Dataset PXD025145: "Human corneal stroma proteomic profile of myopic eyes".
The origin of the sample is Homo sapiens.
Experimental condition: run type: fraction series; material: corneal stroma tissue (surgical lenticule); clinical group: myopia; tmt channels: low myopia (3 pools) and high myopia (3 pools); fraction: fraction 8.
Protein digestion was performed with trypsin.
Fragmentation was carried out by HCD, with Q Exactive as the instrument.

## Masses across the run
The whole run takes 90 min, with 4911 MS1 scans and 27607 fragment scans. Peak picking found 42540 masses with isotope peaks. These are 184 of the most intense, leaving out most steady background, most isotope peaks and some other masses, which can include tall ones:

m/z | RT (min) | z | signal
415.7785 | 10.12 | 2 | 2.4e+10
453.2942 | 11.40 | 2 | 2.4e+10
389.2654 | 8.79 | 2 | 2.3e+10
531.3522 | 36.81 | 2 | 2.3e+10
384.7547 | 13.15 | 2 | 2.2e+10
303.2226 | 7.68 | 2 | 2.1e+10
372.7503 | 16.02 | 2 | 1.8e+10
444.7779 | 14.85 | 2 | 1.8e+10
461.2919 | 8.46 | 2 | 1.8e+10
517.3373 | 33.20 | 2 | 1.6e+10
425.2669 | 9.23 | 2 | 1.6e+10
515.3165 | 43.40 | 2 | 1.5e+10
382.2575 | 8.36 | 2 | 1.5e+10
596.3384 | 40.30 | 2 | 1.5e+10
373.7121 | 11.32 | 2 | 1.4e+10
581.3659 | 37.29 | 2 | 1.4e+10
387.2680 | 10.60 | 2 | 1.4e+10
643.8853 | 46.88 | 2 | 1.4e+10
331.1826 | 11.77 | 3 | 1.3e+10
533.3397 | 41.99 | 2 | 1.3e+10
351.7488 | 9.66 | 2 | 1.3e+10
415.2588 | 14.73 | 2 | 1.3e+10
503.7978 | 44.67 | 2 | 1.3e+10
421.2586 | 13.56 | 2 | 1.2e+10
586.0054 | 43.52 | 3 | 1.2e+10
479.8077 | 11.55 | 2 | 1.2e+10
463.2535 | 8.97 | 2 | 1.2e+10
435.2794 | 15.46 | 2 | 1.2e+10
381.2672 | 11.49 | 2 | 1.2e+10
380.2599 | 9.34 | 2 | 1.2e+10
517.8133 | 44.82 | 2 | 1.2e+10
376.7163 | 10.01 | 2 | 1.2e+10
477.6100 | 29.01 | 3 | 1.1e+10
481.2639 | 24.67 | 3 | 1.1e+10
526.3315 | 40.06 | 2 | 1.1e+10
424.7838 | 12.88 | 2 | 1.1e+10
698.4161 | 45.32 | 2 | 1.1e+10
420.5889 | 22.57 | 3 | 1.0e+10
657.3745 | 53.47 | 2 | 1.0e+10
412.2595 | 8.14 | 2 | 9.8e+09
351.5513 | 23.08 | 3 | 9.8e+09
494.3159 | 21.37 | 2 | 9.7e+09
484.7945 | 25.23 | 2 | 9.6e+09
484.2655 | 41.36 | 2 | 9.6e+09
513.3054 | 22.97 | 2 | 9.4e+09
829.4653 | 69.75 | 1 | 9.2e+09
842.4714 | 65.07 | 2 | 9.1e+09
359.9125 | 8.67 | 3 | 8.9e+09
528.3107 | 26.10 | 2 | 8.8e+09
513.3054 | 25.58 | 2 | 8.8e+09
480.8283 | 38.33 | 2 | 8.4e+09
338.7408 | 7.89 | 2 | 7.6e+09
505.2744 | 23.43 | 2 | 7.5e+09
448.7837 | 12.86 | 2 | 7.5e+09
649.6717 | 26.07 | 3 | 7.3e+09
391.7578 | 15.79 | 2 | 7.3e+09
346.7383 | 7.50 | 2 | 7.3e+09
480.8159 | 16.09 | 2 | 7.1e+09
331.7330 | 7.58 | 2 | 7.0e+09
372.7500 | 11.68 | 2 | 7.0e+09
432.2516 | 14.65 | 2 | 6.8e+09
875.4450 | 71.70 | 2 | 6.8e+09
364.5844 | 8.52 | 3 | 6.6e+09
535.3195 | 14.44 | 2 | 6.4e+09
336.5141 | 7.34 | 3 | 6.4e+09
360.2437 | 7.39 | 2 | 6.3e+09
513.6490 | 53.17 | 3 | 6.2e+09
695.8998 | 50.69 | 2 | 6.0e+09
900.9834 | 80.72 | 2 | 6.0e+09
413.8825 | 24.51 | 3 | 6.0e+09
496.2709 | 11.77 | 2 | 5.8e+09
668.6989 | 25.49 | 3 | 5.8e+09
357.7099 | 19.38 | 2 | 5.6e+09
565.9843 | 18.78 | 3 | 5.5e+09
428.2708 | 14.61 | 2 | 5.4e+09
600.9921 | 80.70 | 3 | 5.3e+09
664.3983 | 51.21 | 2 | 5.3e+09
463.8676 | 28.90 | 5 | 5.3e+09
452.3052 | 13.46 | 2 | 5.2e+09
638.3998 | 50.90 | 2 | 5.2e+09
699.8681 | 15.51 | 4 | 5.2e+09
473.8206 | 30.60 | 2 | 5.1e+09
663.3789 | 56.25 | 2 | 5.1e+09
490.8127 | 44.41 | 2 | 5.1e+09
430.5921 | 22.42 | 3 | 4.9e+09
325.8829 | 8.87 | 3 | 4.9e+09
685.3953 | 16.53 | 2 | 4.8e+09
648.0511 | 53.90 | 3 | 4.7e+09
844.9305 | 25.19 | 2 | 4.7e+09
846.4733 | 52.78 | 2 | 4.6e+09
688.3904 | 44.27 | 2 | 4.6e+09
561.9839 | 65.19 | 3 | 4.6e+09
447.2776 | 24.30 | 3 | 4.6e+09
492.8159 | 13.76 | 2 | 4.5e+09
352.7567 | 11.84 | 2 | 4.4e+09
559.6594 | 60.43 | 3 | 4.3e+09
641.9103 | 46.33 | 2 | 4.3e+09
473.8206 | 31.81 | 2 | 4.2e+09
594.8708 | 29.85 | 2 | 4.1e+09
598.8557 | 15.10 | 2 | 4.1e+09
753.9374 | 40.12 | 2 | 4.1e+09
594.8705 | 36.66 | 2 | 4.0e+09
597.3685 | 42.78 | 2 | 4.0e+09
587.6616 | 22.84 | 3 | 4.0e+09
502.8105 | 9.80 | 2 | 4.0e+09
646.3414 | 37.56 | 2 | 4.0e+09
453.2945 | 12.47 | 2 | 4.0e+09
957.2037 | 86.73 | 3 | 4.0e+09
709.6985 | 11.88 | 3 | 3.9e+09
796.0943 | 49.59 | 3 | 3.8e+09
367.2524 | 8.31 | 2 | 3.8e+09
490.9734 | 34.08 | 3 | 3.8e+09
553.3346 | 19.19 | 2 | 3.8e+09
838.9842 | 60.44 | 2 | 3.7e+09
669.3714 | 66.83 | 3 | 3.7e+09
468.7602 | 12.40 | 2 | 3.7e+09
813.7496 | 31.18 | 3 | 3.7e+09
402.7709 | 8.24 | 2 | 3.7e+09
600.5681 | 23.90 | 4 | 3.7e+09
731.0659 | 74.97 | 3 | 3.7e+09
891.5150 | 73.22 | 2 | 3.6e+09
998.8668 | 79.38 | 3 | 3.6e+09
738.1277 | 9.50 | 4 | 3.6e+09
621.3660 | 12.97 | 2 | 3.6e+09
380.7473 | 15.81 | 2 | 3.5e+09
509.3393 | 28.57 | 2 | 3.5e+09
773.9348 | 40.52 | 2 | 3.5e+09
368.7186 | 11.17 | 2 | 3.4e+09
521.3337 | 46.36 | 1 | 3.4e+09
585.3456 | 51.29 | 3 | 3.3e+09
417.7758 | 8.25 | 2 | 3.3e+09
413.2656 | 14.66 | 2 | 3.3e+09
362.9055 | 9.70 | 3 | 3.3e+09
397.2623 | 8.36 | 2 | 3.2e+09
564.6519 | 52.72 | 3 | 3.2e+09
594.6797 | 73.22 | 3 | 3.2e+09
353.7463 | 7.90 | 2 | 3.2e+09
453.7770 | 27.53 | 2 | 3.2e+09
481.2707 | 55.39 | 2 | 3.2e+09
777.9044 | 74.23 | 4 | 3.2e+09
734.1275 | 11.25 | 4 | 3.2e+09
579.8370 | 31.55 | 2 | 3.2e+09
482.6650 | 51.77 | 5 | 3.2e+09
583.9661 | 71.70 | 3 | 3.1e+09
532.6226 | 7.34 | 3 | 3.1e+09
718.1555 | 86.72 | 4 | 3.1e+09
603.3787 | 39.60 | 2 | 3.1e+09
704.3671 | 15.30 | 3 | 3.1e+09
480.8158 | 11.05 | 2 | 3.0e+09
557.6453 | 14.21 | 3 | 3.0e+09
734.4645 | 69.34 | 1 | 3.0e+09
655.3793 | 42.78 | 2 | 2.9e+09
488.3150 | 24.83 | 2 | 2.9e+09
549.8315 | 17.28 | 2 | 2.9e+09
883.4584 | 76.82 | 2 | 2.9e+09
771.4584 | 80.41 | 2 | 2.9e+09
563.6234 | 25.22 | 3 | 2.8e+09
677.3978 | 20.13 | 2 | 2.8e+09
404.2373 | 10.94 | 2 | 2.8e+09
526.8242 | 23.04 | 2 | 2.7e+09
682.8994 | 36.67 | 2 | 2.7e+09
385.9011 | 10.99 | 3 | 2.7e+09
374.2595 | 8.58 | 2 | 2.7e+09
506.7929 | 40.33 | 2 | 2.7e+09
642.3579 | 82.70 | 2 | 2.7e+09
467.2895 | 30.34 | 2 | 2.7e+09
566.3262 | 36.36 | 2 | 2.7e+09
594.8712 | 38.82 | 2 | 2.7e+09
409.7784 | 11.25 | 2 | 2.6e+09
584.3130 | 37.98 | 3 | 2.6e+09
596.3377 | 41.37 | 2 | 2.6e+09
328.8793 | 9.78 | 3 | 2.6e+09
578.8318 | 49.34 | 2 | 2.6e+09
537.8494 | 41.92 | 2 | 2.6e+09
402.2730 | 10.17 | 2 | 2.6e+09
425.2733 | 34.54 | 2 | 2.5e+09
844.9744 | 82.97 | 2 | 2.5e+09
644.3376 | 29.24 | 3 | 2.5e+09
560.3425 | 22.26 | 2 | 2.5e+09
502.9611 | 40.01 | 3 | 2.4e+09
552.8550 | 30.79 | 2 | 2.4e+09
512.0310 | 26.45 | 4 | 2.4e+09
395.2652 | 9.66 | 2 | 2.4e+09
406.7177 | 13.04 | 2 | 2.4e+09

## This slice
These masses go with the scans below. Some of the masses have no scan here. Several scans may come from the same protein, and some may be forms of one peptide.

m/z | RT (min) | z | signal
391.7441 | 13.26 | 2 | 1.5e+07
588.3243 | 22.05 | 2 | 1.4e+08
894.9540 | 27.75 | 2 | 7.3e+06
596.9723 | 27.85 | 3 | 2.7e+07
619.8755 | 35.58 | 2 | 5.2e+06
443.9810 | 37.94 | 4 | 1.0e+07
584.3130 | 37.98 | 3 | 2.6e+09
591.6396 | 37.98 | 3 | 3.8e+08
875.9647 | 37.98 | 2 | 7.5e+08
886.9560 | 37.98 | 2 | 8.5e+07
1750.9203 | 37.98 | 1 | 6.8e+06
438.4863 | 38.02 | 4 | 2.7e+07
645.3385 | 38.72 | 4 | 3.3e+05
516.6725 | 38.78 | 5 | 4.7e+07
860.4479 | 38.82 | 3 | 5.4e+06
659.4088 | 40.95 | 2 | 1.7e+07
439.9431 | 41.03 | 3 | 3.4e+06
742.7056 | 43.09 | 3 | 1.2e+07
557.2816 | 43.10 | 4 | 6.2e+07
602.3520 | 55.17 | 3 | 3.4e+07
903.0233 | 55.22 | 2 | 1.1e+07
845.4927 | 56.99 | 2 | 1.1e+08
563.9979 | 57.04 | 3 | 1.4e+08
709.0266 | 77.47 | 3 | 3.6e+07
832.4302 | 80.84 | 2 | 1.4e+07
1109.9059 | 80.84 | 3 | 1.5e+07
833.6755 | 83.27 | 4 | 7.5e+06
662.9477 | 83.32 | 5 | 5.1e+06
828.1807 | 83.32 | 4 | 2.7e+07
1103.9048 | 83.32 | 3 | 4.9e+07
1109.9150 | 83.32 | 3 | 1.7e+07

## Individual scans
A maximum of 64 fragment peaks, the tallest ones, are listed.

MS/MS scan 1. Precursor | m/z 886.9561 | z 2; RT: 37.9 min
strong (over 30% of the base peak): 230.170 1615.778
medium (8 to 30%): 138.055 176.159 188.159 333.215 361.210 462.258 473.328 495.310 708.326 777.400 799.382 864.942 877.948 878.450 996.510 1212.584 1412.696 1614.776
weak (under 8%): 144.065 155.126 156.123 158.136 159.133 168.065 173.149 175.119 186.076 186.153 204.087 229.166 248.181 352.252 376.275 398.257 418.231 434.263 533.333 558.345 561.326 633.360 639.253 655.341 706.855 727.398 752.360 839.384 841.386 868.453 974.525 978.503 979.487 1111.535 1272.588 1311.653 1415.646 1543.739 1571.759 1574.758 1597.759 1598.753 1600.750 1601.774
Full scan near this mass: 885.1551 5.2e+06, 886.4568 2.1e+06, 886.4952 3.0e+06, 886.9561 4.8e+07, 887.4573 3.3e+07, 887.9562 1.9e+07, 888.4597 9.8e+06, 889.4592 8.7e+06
Interpreted peaks: 376.28 y1 +K[+229.1629]; 473.33 y2 +P; 633.36 y3 +C[+57.0215]; 974.53 y6 +QVN; 1111.54 y7 +D[+21.9819]; 1212.58 y8 +T; 1311.65 y9 +V; 1412.70 y10 +T; 706.86 y10++; 361.21 b1 +[+229.1629]-M; 462.26 b2 +T; 561.33 b3 +V; 799.38 b5 +TD[+21.9819]; 333.22 a1; 434.26 a2; 533.33 a3; 877.95 parent-H2O++; 878.45 parent-NH3++; 230.17 tag ion
Best hit: [+229.1629]-MTVTDQVNC[+57.0215]PK[+229.1629] + a sodium ion in place of a proton (+21.982 Da) (site open)
How sure: 90%

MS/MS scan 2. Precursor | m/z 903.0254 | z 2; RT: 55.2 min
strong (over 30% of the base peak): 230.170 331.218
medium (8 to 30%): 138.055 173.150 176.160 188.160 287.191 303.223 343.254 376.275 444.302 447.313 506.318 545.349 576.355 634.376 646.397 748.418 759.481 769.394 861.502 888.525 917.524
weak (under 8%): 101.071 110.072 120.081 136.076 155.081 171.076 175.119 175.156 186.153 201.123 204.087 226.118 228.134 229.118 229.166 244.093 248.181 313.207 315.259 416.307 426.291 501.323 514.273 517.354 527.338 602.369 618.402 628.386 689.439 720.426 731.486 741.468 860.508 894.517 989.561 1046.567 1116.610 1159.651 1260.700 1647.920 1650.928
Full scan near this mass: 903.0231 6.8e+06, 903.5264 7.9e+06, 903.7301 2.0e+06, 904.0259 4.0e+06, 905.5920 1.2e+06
Interpreted peaks: 376.28 y1 +K[+229.1629]; 447.31 y2 +A; 576.36 y3 +E; 689.44 y4 +L; 860.51 y6 +GN; 917.52 y7 +G; 1046.57 y8 +E; 1159.65 y9 +L; 1260.70 y10 +T; 331.22 b1 +[+229.1629]-T; 444.30 b2 +L; 545.35 b3 +T; 646.40 b4 +T; 759.48 b5 +L; 888.53 b6 +E; 1116.61 b9 +GGN; 426.29 b2-H2O; 527.34 b3-H2O; 628.39 b4-H2O; 741.47 b5-H2O; 303.22 a1; 416.31 a2; 517.35 a3; 618.40 a4; 731.49 a5; 894.52 parent-NH3++; 228.13 internal NL; 244.09 internal EGG; 230.17 tag ion
Best hit: [+229.1629]-TLTTLEGGNLEAK[+229.1629]
How sure: 99%

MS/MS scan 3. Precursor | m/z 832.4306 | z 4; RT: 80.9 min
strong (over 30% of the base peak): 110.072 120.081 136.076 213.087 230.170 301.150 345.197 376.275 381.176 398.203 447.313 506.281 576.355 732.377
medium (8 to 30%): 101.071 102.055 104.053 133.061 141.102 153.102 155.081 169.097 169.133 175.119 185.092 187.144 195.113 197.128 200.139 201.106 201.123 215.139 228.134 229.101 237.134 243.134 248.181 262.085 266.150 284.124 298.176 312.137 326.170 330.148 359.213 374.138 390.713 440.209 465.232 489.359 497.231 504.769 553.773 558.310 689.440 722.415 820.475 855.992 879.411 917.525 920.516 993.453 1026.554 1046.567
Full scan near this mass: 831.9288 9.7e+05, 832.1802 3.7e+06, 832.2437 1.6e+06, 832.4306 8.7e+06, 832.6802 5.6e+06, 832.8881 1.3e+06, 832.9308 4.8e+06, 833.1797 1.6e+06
Interpreted peaks: 376.28 y1 +K[+229.1629]; 447.31 y2 +A; 576.36 y3 +E; 689.44 y4 +L; 917.53 y7 +GGN; 1046.57 y8 +E; 359.21 b1 +[+229.1629]-E; 506.28 b2 +F; 732.38 b4 +PE; 879.41 b5 +M[+15.9949]; 993.45 b6 +N; 298.18 internal VTP; 312.14 internal TPM-H2O; 330.15 internal TPM; 374.14 internal PEM[+15.9949]; 102.06 imm E; 104.05 imm M; 120.08 imm F; 230.17 tag ion
Best hit: [+229.1629]-EFPEM[+15.9949]NLESVTPMTLTTLEGGNLEAK[+229.1629] isolated at M+1
How sure: 90%

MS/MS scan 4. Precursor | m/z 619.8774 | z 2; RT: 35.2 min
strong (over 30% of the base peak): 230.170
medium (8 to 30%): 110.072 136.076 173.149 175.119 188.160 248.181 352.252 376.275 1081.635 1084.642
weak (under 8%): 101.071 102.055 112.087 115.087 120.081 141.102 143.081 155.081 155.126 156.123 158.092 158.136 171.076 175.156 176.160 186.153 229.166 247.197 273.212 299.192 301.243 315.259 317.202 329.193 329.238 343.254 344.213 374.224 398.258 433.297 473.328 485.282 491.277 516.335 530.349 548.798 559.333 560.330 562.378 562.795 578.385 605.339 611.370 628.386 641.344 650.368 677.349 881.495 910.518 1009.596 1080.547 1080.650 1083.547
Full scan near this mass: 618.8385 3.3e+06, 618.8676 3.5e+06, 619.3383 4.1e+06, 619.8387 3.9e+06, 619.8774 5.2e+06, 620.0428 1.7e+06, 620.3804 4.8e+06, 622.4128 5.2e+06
Interpreted peaks: none
Best hit: unidentified

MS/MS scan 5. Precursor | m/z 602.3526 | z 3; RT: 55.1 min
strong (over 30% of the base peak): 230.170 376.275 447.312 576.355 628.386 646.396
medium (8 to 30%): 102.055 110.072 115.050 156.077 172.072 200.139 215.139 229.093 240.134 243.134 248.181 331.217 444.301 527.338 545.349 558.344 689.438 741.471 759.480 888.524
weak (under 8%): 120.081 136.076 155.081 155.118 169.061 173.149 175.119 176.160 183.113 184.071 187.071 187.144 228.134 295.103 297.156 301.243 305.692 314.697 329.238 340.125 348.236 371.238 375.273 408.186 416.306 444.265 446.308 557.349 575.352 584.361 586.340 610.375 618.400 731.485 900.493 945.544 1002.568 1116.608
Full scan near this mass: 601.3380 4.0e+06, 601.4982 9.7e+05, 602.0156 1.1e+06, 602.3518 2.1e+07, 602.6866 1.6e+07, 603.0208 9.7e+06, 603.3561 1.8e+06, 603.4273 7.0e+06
Same neutral mass as scan 2, at another charge and at about the same time. The peaks in common include that scan's b4, b5, b6, b9, y1, y2, y3 and y4.
Interpreted peaks: 376.28 y1 +K[+229.1629]; 447.31 y2 +A; 576.36 y3 +E; 689.44 y4 +L; 331.22 b1 +[+229.1629]-T; 444.30 b2 +L; 545.35 b3 +T; 646.40 b4 +T; 759.48 b5 +L; 888.52 b6 +E; 945.54 b7 +G; 1002.57 b8 +G; 1116.61 b9 +N; 558.34 y3-H2O; 900.49 y7-NH3; 527.34 b3-H2O; 628.39 b4-H2O; 741.47 b5-H2O; 416.31 a2; 618.40 a4; 731.49 a5; 115.05 internal GG; 169.06 internal EG-H2O; 172.07 internal GN; 187.07 internal EG; 187.14 internal LT-CO; 200.14 internal NL-CO; 215.14 internal LT; 228.13 internal NL; 229.09 internal GGN; 243.13 internal LE; 102.06 imm E; 230.17 tag ion
Best hit: [+229.1629]-TLTTLEGGNLEAK[+229.1629]
How sure: 99%

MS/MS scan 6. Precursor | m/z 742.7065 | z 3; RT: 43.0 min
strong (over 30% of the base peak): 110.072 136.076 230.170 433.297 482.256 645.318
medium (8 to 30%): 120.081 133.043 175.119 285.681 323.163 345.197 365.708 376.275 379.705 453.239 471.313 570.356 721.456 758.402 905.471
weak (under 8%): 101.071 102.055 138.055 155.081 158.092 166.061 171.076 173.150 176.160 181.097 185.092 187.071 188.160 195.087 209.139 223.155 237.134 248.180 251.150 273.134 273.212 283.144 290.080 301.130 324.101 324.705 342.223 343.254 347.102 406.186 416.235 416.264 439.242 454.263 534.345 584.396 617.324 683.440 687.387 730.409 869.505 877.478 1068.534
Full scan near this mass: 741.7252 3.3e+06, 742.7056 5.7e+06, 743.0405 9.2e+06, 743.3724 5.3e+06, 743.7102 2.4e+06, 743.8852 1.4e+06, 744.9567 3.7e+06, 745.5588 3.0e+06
Interpreted peaks: 376.28 y1 +K[+229.1629]; 433.30 y2 +G; 570.36 y3 +H; 285.68 y3++; 683.44 y4 +L; 342.22 y4++; 869.51 y6 +GE; 345.20 b1 +[+229.1629]-D; 482.26 b2 +H; 645.32 b3 +Y; 323.16 b3++; 758.40 b4 +I; 379.71 b4++; 905.47 b5 +F; 453.24 b5++; 1068.53 b6 +Y; 454.26 a2; 617.32 a3; 730.41 a4; 877.48 a5; 187.07 internal EG; 195.09 internal HG; 223.16 internal LH-CO; 251.15 internal LH; 273.13 internal HY-CO; 290.08 internal C[+57.0215]E; 301.13 internal HY; 324.10 internal YC[+57.0215]; 347.10 internal C[+57.0215]EG; 102.06 imm E; 110.07 imm H; 120.08 imm F; 133.04 imm C(cam); 136.08 imm Y; 230.17 tag ion
Best hit: [+229.1629]-DHYIFYC[+57.0215]EGELHGK[+229.1629]
How sure: 99%

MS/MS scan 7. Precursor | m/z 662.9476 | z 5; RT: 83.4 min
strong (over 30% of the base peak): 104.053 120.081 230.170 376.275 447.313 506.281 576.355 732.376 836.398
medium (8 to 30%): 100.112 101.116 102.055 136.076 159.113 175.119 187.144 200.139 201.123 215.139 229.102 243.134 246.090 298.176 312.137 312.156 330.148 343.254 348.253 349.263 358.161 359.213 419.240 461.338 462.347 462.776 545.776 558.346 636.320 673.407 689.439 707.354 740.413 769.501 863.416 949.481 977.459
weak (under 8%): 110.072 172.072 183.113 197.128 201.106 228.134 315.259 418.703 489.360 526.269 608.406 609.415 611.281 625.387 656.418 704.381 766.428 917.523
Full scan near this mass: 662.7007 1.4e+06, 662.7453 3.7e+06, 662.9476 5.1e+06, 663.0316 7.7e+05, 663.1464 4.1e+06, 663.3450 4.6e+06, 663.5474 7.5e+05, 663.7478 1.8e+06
Interpreted peaks: 376.28 y1 +K[+229.1629]; 447.31 y2 +A; 576.36 y3 +E; 689.44 y4 +L; 917.52 y7 +GGN; 359.21 b1 +[+229.1629]-E; 506.28 b2 +F; 732.38 b4 +PE; 863.42 b5 +M; 977.46 b6 +N; 558.35 y3-H2O; 704.38 a4; 172.07 internal GN; 183.11 internal VT-H2O; 187.14 internal TL-CO; 197.13 internal TL-H2O; 200.14 internal NL-CO; 201.11 internal PM-CO; 201.12 internal VT; 215.14 internal TL; 228.13 internal NL; 229.10 internal PM; 243.13 internal LE; 246.09 internal MN; 298.18 internal VTP; 312.14 internal TPM-H2O; 330.15 internal TPM; 102.06 imm E; 104.05 imm M; 120.08 imm F; 230.17 tag ion
Best hit: [+229.1629]-EFPEMNLESVTPMTLTTLEGGNLEAK[+229.1629] isolated at M+1
How sure: 90%

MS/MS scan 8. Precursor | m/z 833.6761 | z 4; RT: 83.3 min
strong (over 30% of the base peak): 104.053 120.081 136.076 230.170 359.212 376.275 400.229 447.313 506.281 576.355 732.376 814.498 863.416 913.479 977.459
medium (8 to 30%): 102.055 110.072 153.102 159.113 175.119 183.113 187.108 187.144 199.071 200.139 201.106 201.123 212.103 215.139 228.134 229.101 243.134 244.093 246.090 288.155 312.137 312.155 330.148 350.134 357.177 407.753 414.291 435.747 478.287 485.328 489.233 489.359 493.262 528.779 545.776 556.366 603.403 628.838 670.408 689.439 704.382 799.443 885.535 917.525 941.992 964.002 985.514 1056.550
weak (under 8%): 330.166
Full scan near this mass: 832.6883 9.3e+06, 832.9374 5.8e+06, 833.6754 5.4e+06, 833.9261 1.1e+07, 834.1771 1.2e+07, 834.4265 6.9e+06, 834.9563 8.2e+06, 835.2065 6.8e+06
Relative to scan 2, the neutral mass is about 1526.64 Da heavier. The peaks in common include that scan's y1, y2, y3, y4 and y7.
Interpreted peaks: 376.28 y1 +K[+229.1629]; 447.31 y2 +A; 576.36 y3 +E; 689.44 y4 +L; 917.53 y7 +GGN; 913.48 y15++; 964.00 y16++ +T; 359.21 b1 +[+229.1629]-E; 506.28 b2 +F; 732.38 b4 +PE; 863.42 b5 +M; 977.46 b6 +N; 478.29 a2; 704.38 a4; 159.11 internal SV-CO; 183.11 internal VT-H2O; 187.11 internal SV; 187.14 internal TL-CO; 200.14 internal NL-CO; 201.11 internal PM-CO; 201.12 internal VT; 215.14 internal TL; 228.13 internal NL; 229.10 internal PM; 243.13 internal LE; 246.09 internal MN; 288.16 internal SVT; 312.14 internal TPM-H2O; 312.16 internal LES-H2O; 330.15 internal TPM; 330.17 internal LES; 357.18 internal NLE; 102.06 imm E; 104.05 imm M; 120.08 imm F; 230.17 tag ion
Best hit: [+229.1629]-EFPEMNLESVTPMTLTTLEGGNLEAK[+229.1629] plus a sodium ion in place of a proton (+21.982 Da), site not determined
How sure: 90%

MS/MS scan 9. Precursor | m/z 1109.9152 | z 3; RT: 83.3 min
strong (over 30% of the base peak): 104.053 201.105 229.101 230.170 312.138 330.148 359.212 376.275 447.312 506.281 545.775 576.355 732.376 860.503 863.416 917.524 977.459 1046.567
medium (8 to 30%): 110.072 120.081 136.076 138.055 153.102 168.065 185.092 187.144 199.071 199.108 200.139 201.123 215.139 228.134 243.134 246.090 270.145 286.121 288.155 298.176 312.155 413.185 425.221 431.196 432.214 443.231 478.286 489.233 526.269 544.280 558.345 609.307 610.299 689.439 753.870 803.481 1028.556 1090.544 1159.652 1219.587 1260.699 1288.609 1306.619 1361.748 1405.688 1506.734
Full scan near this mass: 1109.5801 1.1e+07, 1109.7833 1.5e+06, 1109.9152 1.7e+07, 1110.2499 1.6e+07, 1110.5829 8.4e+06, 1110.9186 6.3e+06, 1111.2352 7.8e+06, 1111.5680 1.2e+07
Interpreted peaks: 376.28 y1 +K[+229.1629]; 447.31 y2 +A; 576.36 y3 +E; 689.44 y4 +L; 803.48 y5 +N; 860.50 y6 +G; 917.52 y7 +G; 1046.57 y8 +E; 1159.65 y9 +L; 1260.70 y10 +T; 1361.75 y11 +T; 359.21 b1 +[+229.1629]-E; 506.28 b2 +F; 732.38 b4 +PE; 863.42 b5 +M; 977.46 b6 +N; 1090.54 b7 +L; 1219.59 b8 +E; 1306.62 b9 +S; 1405.69 b10 +V; 1506.73 b11 +T; 558.35 y3-H2O; 1028.56 y8-H2O; 1288.61 b9-H2O; 478.29 a2; 187.14 internal TL-CO; 199.11 internal TP; 200.14 internal NL-CO; 201.12 internal VT; 215.14 internal TL; 228.13 internal NL; 243.13 internal LE; 246.09 internal MN; 270.15 internal SVT-H2O; 288.16 internal SVT; 298.18 internal VTP; 104.05 imm M; 120.08 imm F; 230.17 tag ion
Best hit: [+229.1629]-EFPEMNLESVTPM[+15.9949]TLTTLEGGNLEAK[+229.1629] isolated at M+2
How sure: 65%
Also possible: [+229.1629]-EFPEMNLESVTP[+15.9949]MTLTTLEGGNLEAK[+229.1629] isolated at M+2, 20%

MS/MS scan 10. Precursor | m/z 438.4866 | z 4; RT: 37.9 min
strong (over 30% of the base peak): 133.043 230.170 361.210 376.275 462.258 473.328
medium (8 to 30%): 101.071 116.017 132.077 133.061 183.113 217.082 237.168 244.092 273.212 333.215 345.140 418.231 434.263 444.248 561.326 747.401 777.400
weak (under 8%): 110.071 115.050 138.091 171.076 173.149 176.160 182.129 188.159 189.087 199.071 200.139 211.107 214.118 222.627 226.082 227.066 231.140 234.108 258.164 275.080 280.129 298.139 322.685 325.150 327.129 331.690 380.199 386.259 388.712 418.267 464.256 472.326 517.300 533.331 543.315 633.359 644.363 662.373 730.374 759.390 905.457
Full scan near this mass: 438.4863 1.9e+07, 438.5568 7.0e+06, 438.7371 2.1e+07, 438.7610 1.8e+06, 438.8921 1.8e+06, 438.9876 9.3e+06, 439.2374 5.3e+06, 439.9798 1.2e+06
Compared with scan 1, this peptide measures about 21.98 Da lighter. Shared peaks include that scan's b1, b2, b3, y1, y2 and y3. Shifted by that mass: scan 1's b5 to 777.40.
Interpreted peaks: 376.28 y1 +K[+229.1629]; 473.33 y2 +P; 237.17 y2++; 633.36 y3 +C[+57.0215]; 747.40 y4 +N; 361.21 b1 +[+229.1629]-M; 462.26 b2 +T; 561.33 b3 +V; 662.37 b4 +T; 777.40 b5 +D; 905.46 b6 +Q; 730.37 y4-NH3; 444.25 b2-H2O; 543.32 b3-H2O; 644.36 b4-H2O; 759.39 b5-H2O; 333.22 a1; 434.26 a2; 533.33 a3; 189.09 internal TD-CO; 199.07 internal TD-H2O; 214.12 internal VN; 217.08 internal TD; 244.09 internal DQ; 275.08 internal NC[+57.0215]; 327.13 internal TDQ-H2O; 345.14 internal TDQ; 101.07 imm Q; 133.04 imm C(cam); 230.17 tag ion
Best hit: [+229.1629]-MTVTDQVNC[+57.0215]PK[+229.1629]
How sure: 99%

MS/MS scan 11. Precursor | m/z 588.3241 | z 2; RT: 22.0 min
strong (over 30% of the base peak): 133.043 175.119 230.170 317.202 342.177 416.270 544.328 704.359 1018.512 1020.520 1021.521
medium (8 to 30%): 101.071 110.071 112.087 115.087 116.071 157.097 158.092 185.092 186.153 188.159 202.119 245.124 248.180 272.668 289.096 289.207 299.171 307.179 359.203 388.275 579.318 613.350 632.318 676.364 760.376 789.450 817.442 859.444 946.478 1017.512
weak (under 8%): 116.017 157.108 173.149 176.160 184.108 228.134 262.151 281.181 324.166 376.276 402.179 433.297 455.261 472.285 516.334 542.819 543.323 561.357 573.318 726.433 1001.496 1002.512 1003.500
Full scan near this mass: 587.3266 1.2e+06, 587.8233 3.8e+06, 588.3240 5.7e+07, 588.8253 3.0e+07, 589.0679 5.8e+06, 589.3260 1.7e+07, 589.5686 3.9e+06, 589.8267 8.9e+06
Interpreted peaks: 175.12 y1 +R; 262.15 y2 +S; 359.20 y3 +P; 472.29 y4 +L; 632.32 y5 +C[+57.0215]; 760.38 y6 +Q; 859.44 y7 +V; 317.20 b1 +[+229.1629]-S; 416.27 b2 +V; 544.33 b3 +Q; 704.36 b4 +C[+57.0215]; 817.44 b5 +L; 157.11 y1-H2O; 158.09 y1-NH3; 245.12 y2-NH3; 342.18 y3-NH3; 455.26 y4-NH3; 228.13 y4-NH3++; 289.21 a1; 388.28 a2; 516.33 a3; 676.36 a4; 789.45 a5; 579.32 parent-H2O++; 157.10 internal PS-CO; 185.09 internal PS; 289.10 internal QC[+57.0215]; 402.18 internal QC[+57.0215]L; 101.07 imm Q; 112.09 imm R-NH3; 133.04 imm C(cam); 230.17 tag ion
Best hit: [+229.1629]-SVQC[+57.0215]LPSR
How sure: 99%

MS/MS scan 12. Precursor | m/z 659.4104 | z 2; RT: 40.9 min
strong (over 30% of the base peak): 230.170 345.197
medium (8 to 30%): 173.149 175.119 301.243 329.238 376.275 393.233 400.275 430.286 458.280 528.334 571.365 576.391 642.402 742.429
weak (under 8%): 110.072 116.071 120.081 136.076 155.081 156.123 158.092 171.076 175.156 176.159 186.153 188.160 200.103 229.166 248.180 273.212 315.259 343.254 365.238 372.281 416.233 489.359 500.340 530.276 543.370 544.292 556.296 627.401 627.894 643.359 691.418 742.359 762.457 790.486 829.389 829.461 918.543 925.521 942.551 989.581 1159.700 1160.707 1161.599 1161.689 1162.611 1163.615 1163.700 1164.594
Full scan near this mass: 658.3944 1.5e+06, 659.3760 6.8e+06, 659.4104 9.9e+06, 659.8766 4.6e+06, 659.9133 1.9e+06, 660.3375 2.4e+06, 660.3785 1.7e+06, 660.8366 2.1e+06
Interpreted peaks: 376.28 y1 +K[+229.1629]; 489.36 y2 +L; 576.39 y3 +S; 691.42 y4 +D; 790.49 y5 +V; 918.54 y6 +Q; 989.58 y7 +A; 329.24 b1 +[+229.1629]-V; 400.28 b2 +A; 528.33 b3 +Q; 627.40 b4 +V; 742.43 b5 +D; 829.46 b6 +S; 942.55 b7 +L; 925.52 b7-NH3; 301.24 a1; 372.28 a2; 500.34 a3; 230.17 tag ion
Best hit: [+229.1629]-VAQVDSLK[+229.1629]
How sure: 99%

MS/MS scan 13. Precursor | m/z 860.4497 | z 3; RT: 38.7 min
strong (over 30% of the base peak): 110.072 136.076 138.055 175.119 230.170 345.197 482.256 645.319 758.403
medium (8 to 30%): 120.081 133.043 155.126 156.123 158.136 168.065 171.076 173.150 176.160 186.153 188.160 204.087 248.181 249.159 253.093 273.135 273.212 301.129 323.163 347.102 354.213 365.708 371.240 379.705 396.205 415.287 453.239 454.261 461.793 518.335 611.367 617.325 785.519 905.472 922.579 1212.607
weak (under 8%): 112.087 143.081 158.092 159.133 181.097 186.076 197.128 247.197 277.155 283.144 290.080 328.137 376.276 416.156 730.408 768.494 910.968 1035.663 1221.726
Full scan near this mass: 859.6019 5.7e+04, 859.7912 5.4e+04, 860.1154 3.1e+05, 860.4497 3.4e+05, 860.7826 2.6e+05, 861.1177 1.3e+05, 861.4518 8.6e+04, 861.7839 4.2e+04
Interpreted peaks: 175.12 y1 +R; 371.24 y3 +PV; 785.52 y5 +GK[+229.1629]; 922.58 y6 +H; 461.79 y6++; 1035.66 y7 +L; 518.34 y7++; 1221.73 y9 +GE; 611.37 y9++; 910.97 y13++; 345.20 b1 +[+229.1629]-D; 482.26 b2 +H; 645.32 b3 +Y; 323.16 b3++; 758.40 b4 +I; 379.71 b4++; 905.47 b5 +F; 453.24 b5++; 158.09 y1-NH3; 354.21 y3-NH3; 768.49 y5-NH3; 454.26 a2; 617.33 a3; 730.41 a4; 197.13 internal PV; 249.16 internal YI-CO; 273.14 internal HY-CO; 277.16 internal YI; 290.08 internal C[+57.0215]E; 301.13 internal HY; 347.10 internal C[+57.0215]EG; 415.29 internal GK[+229.1629]; 110.07 imm H; 112.09 imm R-NH3; 120.08 imm F; 133.04 imm C(cam); 136.08 imm Y; 230.17 tag ion
Best hit: [+229.1629]-DHYIFYC[+57.0215]EGELHGK[+229.1629]PVR isolated at M+1
How sure: 99%

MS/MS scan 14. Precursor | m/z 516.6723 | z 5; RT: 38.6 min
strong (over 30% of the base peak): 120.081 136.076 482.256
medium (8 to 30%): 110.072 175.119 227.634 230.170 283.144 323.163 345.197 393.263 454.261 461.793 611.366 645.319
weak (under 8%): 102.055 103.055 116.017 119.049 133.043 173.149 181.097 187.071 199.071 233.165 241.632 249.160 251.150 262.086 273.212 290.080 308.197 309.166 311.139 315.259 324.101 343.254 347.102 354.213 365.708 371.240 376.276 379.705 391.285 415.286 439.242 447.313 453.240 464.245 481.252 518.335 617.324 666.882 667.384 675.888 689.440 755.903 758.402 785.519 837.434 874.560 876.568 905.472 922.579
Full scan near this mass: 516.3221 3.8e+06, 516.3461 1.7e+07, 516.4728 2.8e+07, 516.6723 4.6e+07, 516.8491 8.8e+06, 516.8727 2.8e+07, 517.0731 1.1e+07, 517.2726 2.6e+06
Interpreted peaks: 175.12 y1 +R; 371.24 y3 +PV; 785.52 y5 +GK[+229.1629]; 393.26 y5++; 922.58 y6 +H; 461.79 y6++; 308.20 y6+++; 518.34 y7++ +L; 611.37 y9++ +GE; 675.89 y10++ +E; 755.90 y11++ +C[+57.0215]; 837.43 y12++ +Y; 345.20 b1 +[+229.1629]-D; 482.26 b2 +H; 241.63 b2++; 645.32 b3 +Y; 323.16 b3++; 758.40 b4 +I; 379.71 b4++; 905.47 b5 +F; 453.24 b5++; 354.21 y3-NH3; 666.88 y10-H2O++; 464.25 b2-H2O; 454.26 a2; 617.32 a3; 187.07 internal EG; 251.15 internal LH; 262.09 internal C[+57.0215]E-CO; 283.14 internal FY-CO; 290.08 internal C[+57.0215]E; 311.14 internal FY; 324.10 internal YC[+57.0215]; 347.10 internal C[+57.0215]EG; 415.29 internal GK[+229.1629]; 102.06 imm E; 110.07 imm H; 120.08 imm F; 133.04 imm C(cam); 136.08 imm Y; 230.17 tag ion; 667.38 y10-H2O++ iso1
Best hit: [+229.1629]-DHYIFYC[+57.0215]EGELHGK[+229.1629]PVR isolated at M+1
How sure: 99%

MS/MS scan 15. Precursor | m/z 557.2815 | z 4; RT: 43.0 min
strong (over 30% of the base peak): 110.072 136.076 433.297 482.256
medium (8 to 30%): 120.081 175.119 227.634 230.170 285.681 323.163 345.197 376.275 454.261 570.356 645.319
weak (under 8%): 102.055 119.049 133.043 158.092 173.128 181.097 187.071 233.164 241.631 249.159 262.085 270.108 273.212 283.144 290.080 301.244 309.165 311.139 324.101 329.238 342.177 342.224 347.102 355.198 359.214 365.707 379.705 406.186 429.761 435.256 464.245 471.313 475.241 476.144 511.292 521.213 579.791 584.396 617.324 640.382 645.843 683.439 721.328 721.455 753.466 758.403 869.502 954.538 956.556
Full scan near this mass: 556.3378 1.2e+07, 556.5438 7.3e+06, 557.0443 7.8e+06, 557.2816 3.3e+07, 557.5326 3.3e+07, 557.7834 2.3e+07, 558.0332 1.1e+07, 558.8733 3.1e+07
Same neutral mass as scan 6, at another charge and at about the same time. The peaks in common include that scan's b4++, y1, y2, y3, y3++, y4, y4++ and y6.
Interpreted peaks: 376.28 y1 +K[+229.1629]; 433.30 y2 +G; 570.36 y3 +H; 285.68 y3++; 683.44 y4 +L; 342.22 y4++; 869.50 y6 +GE; 435.26 y6++; 579.79 y8++ +C[+57.0215]E; 345.20 b1 +[+229.1629]-D; 482.26 b2 +H; 241.63 b2++; 645.32 b3 +Y; 323.16 b3++; 758.40 b4 +I; 379.71 b4++; 464.25 b2-H2O; 454.26 a2; 617.32 a3; 187.07 internal EG; 262.09 internal C[+57.0215]E-CO; 283.14 internal FY-CO; 290.08 internal C[+57.0215]E; 311.14 internal FY; 324.10 internal YC[+57.0215]; 347.10 internal C[+57.0215]EG; 476.14 internal C[+57.0215]EGE; 102.06 imm E; 110.07 imm H; 120.08 imm F; 133.04 imm C(cam); 136.08 imm Y; 230.17 tag ion
Best hit: [+229.1629]-DHYIFYC[+57.0215]EGELHGK[+229.1629]
How sure: 99%

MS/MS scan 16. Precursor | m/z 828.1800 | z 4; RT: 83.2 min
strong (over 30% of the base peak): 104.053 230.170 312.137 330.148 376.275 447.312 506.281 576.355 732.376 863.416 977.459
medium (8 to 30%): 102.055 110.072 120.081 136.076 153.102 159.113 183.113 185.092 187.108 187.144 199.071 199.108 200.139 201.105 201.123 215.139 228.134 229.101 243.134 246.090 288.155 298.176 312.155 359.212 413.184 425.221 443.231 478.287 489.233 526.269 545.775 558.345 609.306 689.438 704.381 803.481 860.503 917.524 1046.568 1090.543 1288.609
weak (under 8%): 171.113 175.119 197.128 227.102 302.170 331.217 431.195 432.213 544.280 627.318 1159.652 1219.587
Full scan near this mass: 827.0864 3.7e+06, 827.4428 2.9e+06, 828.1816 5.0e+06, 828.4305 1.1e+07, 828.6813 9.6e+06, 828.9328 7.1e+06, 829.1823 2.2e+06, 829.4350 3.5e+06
Compared with scan 8, this peptide measures about 21.98 Da lighter. Recurring here: that scan's b4, b5, b6, y1, y2, y3, y4 and y7.
Interpreted peaks: 376.28 y1 +K[+229.1629]; 447.31 y2 +A; 576.36 y3 +E; 689.44 y4 +L; 803.48 y5 +N; 860.50 y6 +G; 917.52 y7 +G; 1046.57 y8 +E; 1159.65 y9 +L; 359.21 b1 +[+229.1629]-E; 506.28 b2 +F; 732.38 b4 +PE; 863.42 b5 +M; 977.46 b6 +N; 1090.54 b7 +L; 1219.59 b8 +E; 558.35 y3-H2O; 1288.61 b9-H2O; 331.22 a1; 478.29 a2; 704.38 a4; 159.11 internal SV-CO; 171.11 internal TP-CO; 183.11 internal VT-H2O; 187.11 internal SV; 187.14 internal TL-CO; 197.13 internal TL-H2O; 199.11 internal TP; 200.14 internal NL-CO; 201.11 internal PM-CO; 201.12 internal VT; 215.14 internal TL; 227.10 internal PE; 228.13 internal NL; 229.10 internal PM; 243.13 internal LE; 246.09 internal MN; 288.16 internal SVT; 298.18 internal VTP; 312.14 internal TPM-H2O; 330.15 internal TPM; 431.20 internal TPMT; 443.23 internal PMTL; 544.28 internal PMTLT; 102.06 imm E; 104.05 imm M; 120.08 imm F; 230.17 tag ion
Best hit: [+229.1629]-EFPEMNLESVTPMTLTTLEGGNLEAK[+229.1629]
How sure: 99%

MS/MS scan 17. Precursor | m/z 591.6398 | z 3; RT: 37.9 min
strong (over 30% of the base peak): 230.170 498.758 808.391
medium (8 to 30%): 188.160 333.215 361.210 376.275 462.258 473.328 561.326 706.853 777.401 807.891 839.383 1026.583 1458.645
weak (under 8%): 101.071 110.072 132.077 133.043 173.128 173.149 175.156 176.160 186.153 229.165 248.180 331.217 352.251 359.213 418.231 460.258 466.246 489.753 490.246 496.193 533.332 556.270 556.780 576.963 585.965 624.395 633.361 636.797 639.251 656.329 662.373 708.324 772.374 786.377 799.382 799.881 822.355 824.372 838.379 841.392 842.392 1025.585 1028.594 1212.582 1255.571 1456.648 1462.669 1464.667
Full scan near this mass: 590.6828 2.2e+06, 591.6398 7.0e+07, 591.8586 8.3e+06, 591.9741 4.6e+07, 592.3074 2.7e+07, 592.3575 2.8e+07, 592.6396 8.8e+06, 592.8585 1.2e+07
Same neutral mass as scan 1, at another charge and at about the same time. Recurring here: that scan's b2, b3, b5, y1, y2, y3, y8 and y10++.
Interpreted peaks: 376.28 y1 +K[+229.1629]; 473.33 y2 +P; 633.36 y3 +C[+57.0215]; 556.27 y7++; 1212.58 y8 +T; 656.33 y9++ +V; 706.85 y10++ +T; 361.21 b1 +[+229.1629]-M; 462.26 b2 +T; 561.33 b3 +V; 662.37 b4 +T; 799.38 b5 +D[+21.9819]; 333.22 a1; 533.33 a3; 585.97 parent-NH3+++; 101.07 imm Q; 133.04 imm C(cam); 230.17 tag ion
Best hit: [+229.1629]-MTVTDQVNC[+57.0215]PK[+229.1629], carrying a sodium ion in place of a proton (+21.982 Da) at an undetermined site
How sure: 90%

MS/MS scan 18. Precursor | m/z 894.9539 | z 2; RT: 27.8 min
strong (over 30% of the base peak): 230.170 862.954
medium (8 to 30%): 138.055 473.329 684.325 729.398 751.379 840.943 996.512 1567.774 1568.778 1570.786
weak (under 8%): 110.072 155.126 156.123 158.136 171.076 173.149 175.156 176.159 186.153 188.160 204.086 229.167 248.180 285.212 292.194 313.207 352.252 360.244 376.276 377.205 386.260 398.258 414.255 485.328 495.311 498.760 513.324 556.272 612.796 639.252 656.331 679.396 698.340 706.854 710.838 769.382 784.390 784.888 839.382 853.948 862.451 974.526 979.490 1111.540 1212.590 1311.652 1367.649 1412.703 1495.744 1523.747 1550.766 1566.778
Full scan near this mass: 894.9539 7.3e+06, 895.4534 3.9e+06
Interpreted peaks: none
Best hit: not identified

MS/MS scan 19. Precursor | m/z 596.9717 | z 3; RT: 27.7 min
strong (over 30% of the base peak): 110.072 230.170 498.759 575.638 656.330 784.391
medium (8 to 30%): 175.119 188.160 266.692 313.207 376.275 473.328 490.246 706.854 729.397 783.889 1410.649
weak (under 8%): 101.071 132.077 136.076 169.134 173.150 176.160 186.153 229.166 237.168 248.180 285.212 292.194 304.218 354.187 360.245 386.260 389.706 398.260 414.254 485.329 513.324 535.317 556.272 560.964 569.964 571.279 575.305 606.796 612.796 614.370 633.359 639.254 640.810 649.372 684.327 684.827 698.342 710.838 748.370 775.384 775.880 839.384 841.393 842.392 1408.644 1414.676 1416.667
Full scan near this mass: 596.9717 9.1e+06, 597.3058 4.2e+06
Relative to scan 1, the neutral mass is about 16.00 Da heavier. Recurring here: scan 1's y1, y2, y3 and y10++.
Interpreted peaks: 376.28 y1 +K[+229.1629]; 473.33 y2 +P; 237.17 y2++; 633.36 y3 +C[+57.0215]; 556.27 y7++; 606.80 y8++ +T; 656.33 y9++ +V; 706.85 y10++ +T; 698.34 y10-NH3++; 414.25 b2-CH4SO; 513.32 b3-CH4SO; 614.37 b4-CH4SO; 575.64 parent-CH4SO+++; 101.07 imm Q; 230.17 tag ion
Best hit: [+229.1629]-M[+15.9949]TVTDQVNC[+57.0215]PK[+229.1629] and a sodium ion in place of a proton (+21.982 Da), position not fixed by the fragments
How sure: 90%

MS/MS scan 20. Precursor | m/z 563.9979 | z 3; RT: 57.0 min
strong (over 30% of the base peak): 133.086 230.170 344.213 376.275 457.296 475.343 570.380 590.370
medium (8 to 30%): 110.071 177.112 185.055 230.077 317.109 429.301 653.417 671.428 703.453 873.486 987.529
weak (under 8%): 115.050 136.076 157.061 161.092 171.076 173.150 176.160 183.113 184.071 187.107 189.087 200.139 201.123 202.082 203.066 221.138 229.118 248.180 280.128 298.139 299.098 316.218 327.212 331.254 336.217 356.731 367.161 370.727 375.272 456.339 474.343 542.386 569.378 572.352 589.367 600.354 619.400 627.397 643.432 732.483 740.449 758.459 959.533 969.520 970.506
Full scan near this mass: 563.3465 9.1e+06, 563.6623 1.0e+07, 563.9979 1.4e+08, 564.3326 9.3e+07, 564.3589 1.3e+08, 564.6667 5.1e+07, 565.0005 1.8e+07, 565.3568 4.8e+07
Interpreted peaks: 376.28 y1 +K[+229.1629]; 475.34 y2 +V; 590.37 y3 +D; 703.45 y4 +I; 344.21 b1 +[+229.1629]-N; 457.30 b2 +I; 570.38 b3 +L; 671.43 b4 +T; 758.46 b5 +S; 873.49 b6 +N[+0.9840]; 987.53 b7 +N; 653.42 b4-H2O; 740.45 b5-H2O; 969.52 b7-H2O; 970.51 b7-NH3; 316.22 a1; 429.30 a2; 542.39 a3; 643.43 a4; 959.53 a7; 161.09 internal TS-CO; 171.08 internal TS-H2O; 185.06 internal SN[+0.9840]-H2O; 189.09 internal TS; 201.12 internal ID-CO; 202.08 internal N[+0.9840]N-CO; 203.07 internal SN[+0.9840]; 229.12 internal ID; 230.08 internal N[+0.9840]N; 299.10 internal SN[+0.9840]N-H2O; 317.11 internal SN[+0.9840]N; 230.17 tag ion
Best hit: [+229.1629]-NILTSN[+0.9840]NIDVK[+229.1629]
How sure: 95%

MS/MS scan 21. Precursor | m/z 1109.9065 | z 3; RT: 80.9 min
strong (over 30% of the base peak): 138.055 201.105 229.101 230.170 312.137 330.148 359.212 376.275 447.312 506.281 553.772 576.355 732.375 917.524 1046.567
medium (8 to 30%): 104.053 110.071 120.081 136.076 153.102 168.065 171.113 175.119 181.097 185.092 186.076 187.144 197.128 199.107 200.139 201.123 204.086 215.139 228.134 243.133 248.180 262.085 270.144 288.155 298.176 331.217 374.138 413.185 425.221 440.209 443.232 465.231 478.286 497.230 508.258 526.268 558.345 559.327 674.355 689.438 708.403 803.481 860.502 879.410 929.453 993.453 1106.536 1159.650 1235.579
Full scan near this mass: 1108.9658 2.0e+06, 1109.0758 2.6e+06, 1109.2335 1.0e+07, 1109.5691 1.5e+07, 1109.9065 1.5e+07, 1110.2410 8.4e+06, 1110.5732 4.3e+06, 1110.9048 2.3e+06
Interpreted peaks: 376.28 y1 +K[+229.1629]; 447.31 y2 +A; 576.36 y3 +E; 689.44 y4 +L; 803.48 y5 +N; 860.50 y6 +G; 917.52 y7 +G; 1046.57 y8 +E; 1159.65 y9 +L; 359.21 b1 +[+229.1629]-E; 506.28 b2 +F; 732.38 b4 +PE; 879.41 b5 +M[+15.9949]; 993.45 b6 +N; 1106.54 b7 +L; 1235.58 b8 +E; 558.35 y3-H2O; 559.33 y3-NH3; 929.45 b6-CH4SO; 331.22 a1; 478.29 a2; 171.11 internal TP-CO; 181.10 internal TP-H2O; 187.14 internal TL-CO; 197.13 internal TL-H2O; 199.11 internal TP; 200.14 internal NL-CO; 201.11 internal PM-CO; 201.12 internal VT; 215.14 internal TL; 228.13 internal NL; 229.10 internal PM; 243.13 internal LE; 262.09 internal M[+15.9949]N; 270.14 internal SVT-H2O; 288.16 internal SVT; 298.18 internal VTP; 312.14 internal TPM-H2O; 330.15 internal TPM; 374.14 internal PEM[+15.9949]; 443.23 internal PMTL; 104.05 imm M; 120.08 imm F; 230.17 tag ion
Best hit: [+229.1629]-EFPEM[+15.9949]NLESVTPMTLTTLEGGNLEAK[+229.1629] isolated at M+2
How sure: 99%

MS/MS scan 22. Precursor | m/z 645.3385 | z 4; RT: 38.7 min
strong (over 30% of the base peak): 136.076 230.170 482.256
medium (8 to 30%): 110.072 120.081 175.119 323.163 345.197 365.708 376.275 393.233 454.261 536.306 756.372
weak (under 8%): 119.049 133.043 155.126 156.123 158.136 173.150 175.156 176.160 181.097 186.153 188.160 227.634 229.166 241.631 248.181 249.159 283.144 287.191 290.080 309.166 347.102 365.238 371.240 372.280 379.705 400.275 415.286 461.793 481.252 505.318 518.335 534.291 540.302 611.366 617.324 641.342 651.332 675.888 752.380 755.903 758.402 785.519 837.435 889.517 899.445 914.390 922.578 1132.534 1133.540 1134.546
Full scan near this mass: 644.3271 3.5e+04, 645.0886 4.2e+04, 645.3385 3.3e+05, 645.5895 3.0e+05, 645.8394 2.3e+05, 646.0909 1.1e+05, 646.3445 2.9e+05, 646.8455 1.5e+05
Against scan 6, this peptide measures about 352.23 Da heavier. The peaks in common include scan 6's b1, b2, b3++, b4 and b4++. Moved by the same mass, divided by the ion's charge: scan 6's y2 to 785.52 (y5 here), y3 to 922.58 (y6 here), y3++ to 461.79 (y6++ here), y4++ to 518.34 (y7++ here).
Interpreted peaks: 175.12 y1 +R; 371.24 y3 +PV; 785.52 y5 +GK[+229.1629]; 922.58 y6 +H; 461.79 y6++; 518.34 y7++ +L; 611.37 y9++ +GE; 675.89 y10++ +E; 755.90 y11++ +C[+57.0215]; 837.44 y12++ +Y; 345.20 b1 +[+229.1629]-D; 482.26 b2 +H; 241.63 b2++; 323.16 b3++ +Y; 758.40 b4 +I; 379.71 b4++; 454.26 a2; 617.32 a3; 290.08 internal C[+57.0215]E; 347.10 internal C[+57.0215]EG; 415.29 internal GK[+229.1629]; 110.07 imm H; 120.08 imm F; 133.04 imm C(cam); 136.08 imm Y; 230.17 tag ion
Best hit: [+229.1629]-DHYIFYC[+57.0215]EGELHGK[+229.1629]PVR
How sure: 99%

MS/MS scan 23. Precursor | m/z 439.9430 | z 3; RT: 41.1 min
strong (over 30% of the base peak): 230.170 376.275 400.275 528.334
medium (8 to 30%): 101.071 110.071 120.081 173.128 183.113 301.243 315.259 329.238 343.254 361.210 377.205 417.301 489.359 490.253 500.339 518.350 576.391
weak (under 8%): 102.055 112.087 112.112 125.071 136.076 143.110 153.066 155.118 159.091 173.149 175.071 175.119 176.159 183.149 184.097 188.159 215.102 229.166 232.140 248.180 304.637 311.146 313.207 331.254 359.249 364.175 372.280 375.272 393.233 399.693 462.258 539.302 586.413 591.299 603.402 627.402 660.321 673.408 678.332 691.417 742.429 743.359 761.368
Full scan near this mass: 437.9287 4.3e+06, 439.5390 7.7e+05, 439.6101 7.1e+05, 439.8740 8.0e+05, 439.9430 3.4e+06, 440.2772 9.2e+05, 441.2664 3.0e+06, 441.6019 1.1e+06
The same neutral mass as scan 12, in a different charge state and at about the same time. The peaks in common include that scan's b2, b3, b4, b5, y1, y2, y3 and y4.
Interpreted peaks: 376.28 y1 +K[+229.1629]; 489.36 y2 +L; 576.39 y3 +S; 691.42 y4 +D; 329.24 b1 +[+229.1629]-V; 400.28 b2 +A; 528.33 b3 +Q; 627.40 b4 +V; 742.43 b5 +D; 359.25 y1-NH3; 673.41 y4-H2O; 301.24 a1; 372.28 a2; 500.34 a3; 215.10 internal VD; 101.07 imm Q; 230.17 tag ion
Best hit: [+229.1629]-VAQVDSLK[+229.1629]
How sure: 99%

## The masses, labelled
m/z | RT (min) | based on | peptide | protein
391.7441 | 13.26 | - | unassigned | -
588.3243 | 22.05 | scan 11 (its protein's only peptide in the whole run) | [+229.1629]-SVQC[+57.0215]LPSR | SRPX2 (rests on one peptide)
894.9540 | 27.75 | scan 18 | unassigned | -
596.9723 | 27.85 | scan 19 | [+229.1629]-M[+15.9949]TVTDQVNC[+57.0215]PK[+229.1629] with a sodium ion in place of a proton (+21.982 Da); the site is not settled | APOD
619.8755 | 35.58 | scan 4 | unassigned | -
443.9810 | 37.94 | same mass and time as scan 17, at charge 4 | [+229.1629]-MTVTDQVNC[+57.0215]PK[+229.1629] plus a sodium ion in place of a proton (+21.982 Da), site not determined | APOD
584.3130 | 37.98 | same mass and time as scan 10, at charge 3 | [+229.1629]-MTVTDQVNC[+57.0215]PK[+229.1629] | APOD
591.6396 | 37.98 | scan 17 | [+229.1629]-MTVTDQVNC[+57.0215]PK[+229.1629] and a sodium ion in place of a proton (+21.982 Da), position not fixed by the fragments | APOD
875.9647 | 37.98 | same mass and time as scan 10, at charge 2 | [+229.1629]-MTVTDQVNC[+57.0215]PK[+229.1629] | APOD
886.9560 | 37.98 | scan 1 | [+229.1629]-MTVTDQVNC[+57.0215]PK[+229.1629] with a sodium ion in place of a proton (+21.982 Da); the site is not settled | APOD
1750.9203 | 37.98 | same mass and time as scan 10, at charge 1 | [+229.1629]-MTVTDQVNC[+57.0215]PK[+229.1629] | APOD
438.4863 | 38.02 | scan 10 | [+229.1629]-MTVTDQVNC[+57.0215]PK[+229.1629] | APOD
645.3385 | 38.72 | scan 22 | [+229.1629]-DHYIFYC[+57.0215]EGELHGK[+229.1629]PVR | LCN1
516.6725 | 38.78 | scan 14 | [+229.1629]-DHYIFYC[+57.0215]EGELHGK[+229.1629]PVR isolated at M+1 | LCN1
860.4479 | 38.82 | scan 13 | [+229.1629]-DHYIFYC[+57.0215]EGELHGK[+229.1629]PVR isolated at M+1 | LCN1
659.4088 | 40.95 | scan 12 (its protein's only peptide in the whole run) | [+229.1629]-VAQVDSLK[+229.1629] | CYTL1 (rests on one peptide)
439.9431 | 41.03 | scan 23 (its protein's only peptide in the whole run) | [+229.1629]-VAQVDSLK[+229.1629] | CYTL1 (rests on one peptide)
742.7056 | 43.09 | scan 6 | [+229.1629]-DHYIFYC[+57.0215]EGELHGK[+229.1629] | LCN1
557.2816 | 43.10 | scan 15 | [+229.1629]-DHYIFYC[+57.0215]EGELHGK[+229.1629] | LCN1
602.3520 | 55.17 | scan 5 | [+229.1629]-TLTTLEGGNLEAK[+229.1629] | LCN1
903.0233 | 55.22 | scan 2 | [+229.1629]-TLTTLEGGNLEAK[+229.1629] | LCN1
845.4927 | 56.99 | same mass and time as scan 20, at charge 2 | [+229.1629]-NILTSN[+0.9840]NIDVK[+229.1629] | APOD
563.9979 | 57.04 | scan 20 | [+229.1629]-NILTSN[+0.9840]NIDVK[+229.1629] | APOD
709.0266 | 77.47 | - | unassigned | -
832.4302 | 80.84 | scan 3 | [+229.1629]-EFPEM[+15.9949]NLESVTPMTLTTLEGGNLEAK[+229.1629] isolated at M+1 | LCN1
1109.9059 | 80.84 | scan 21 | [+229.1629]-EFPEM[+15.9949]NLESVTPMTLTTLEGGNLEAK[+229.1629] isolated at M+2 | LCN1
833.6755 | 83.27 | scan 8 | [+229.1629]-EFPEMNLESVTPMTLTTLEGGNLEAK[+229.1629], carrying a sodium ion in place of a proton (+21.982 Da) at an undetermined site | LCN1
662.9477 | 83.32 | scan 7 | [+229.1629]-EFPEMNLESVTPMTLTTLEGGNLEAK[+229.1629] isolated at M+1 | LCN1
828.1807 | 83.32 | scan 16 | [+229.1629]-EFPEMNLESVTPMTLTTLEGGNLEAK[+229.1629] | LCN1
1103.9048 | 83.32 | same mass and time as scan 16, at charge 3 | [+229.1629]-EFPEMNLESVTPMTLTTLEGGNLEAK[+229.1629] | LCN1
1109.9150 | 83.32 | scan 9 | [+229.1629]-EFPEMNLESVTPM[+15.9949]TLTTLEGGNLEAK[+229.1629] isolated at M+2 (site uncertain) | LCN1

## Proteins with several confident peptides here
- Scans 1, 10, 17, 19 and 20: 2 peptides of Apolipoprotein D (APOD, P05090). These scans cover residues 165-175 and 177-187 of its 189 residues.
- Scans 2, 3, 5, 6, 7, 8, 9, 13, 14, 15, 16, 21 and 22: 4 peptides of Lipocalin-1 (LCN1, P31025). These scans cover residues 45-70 and 113-129 of its 176 residues.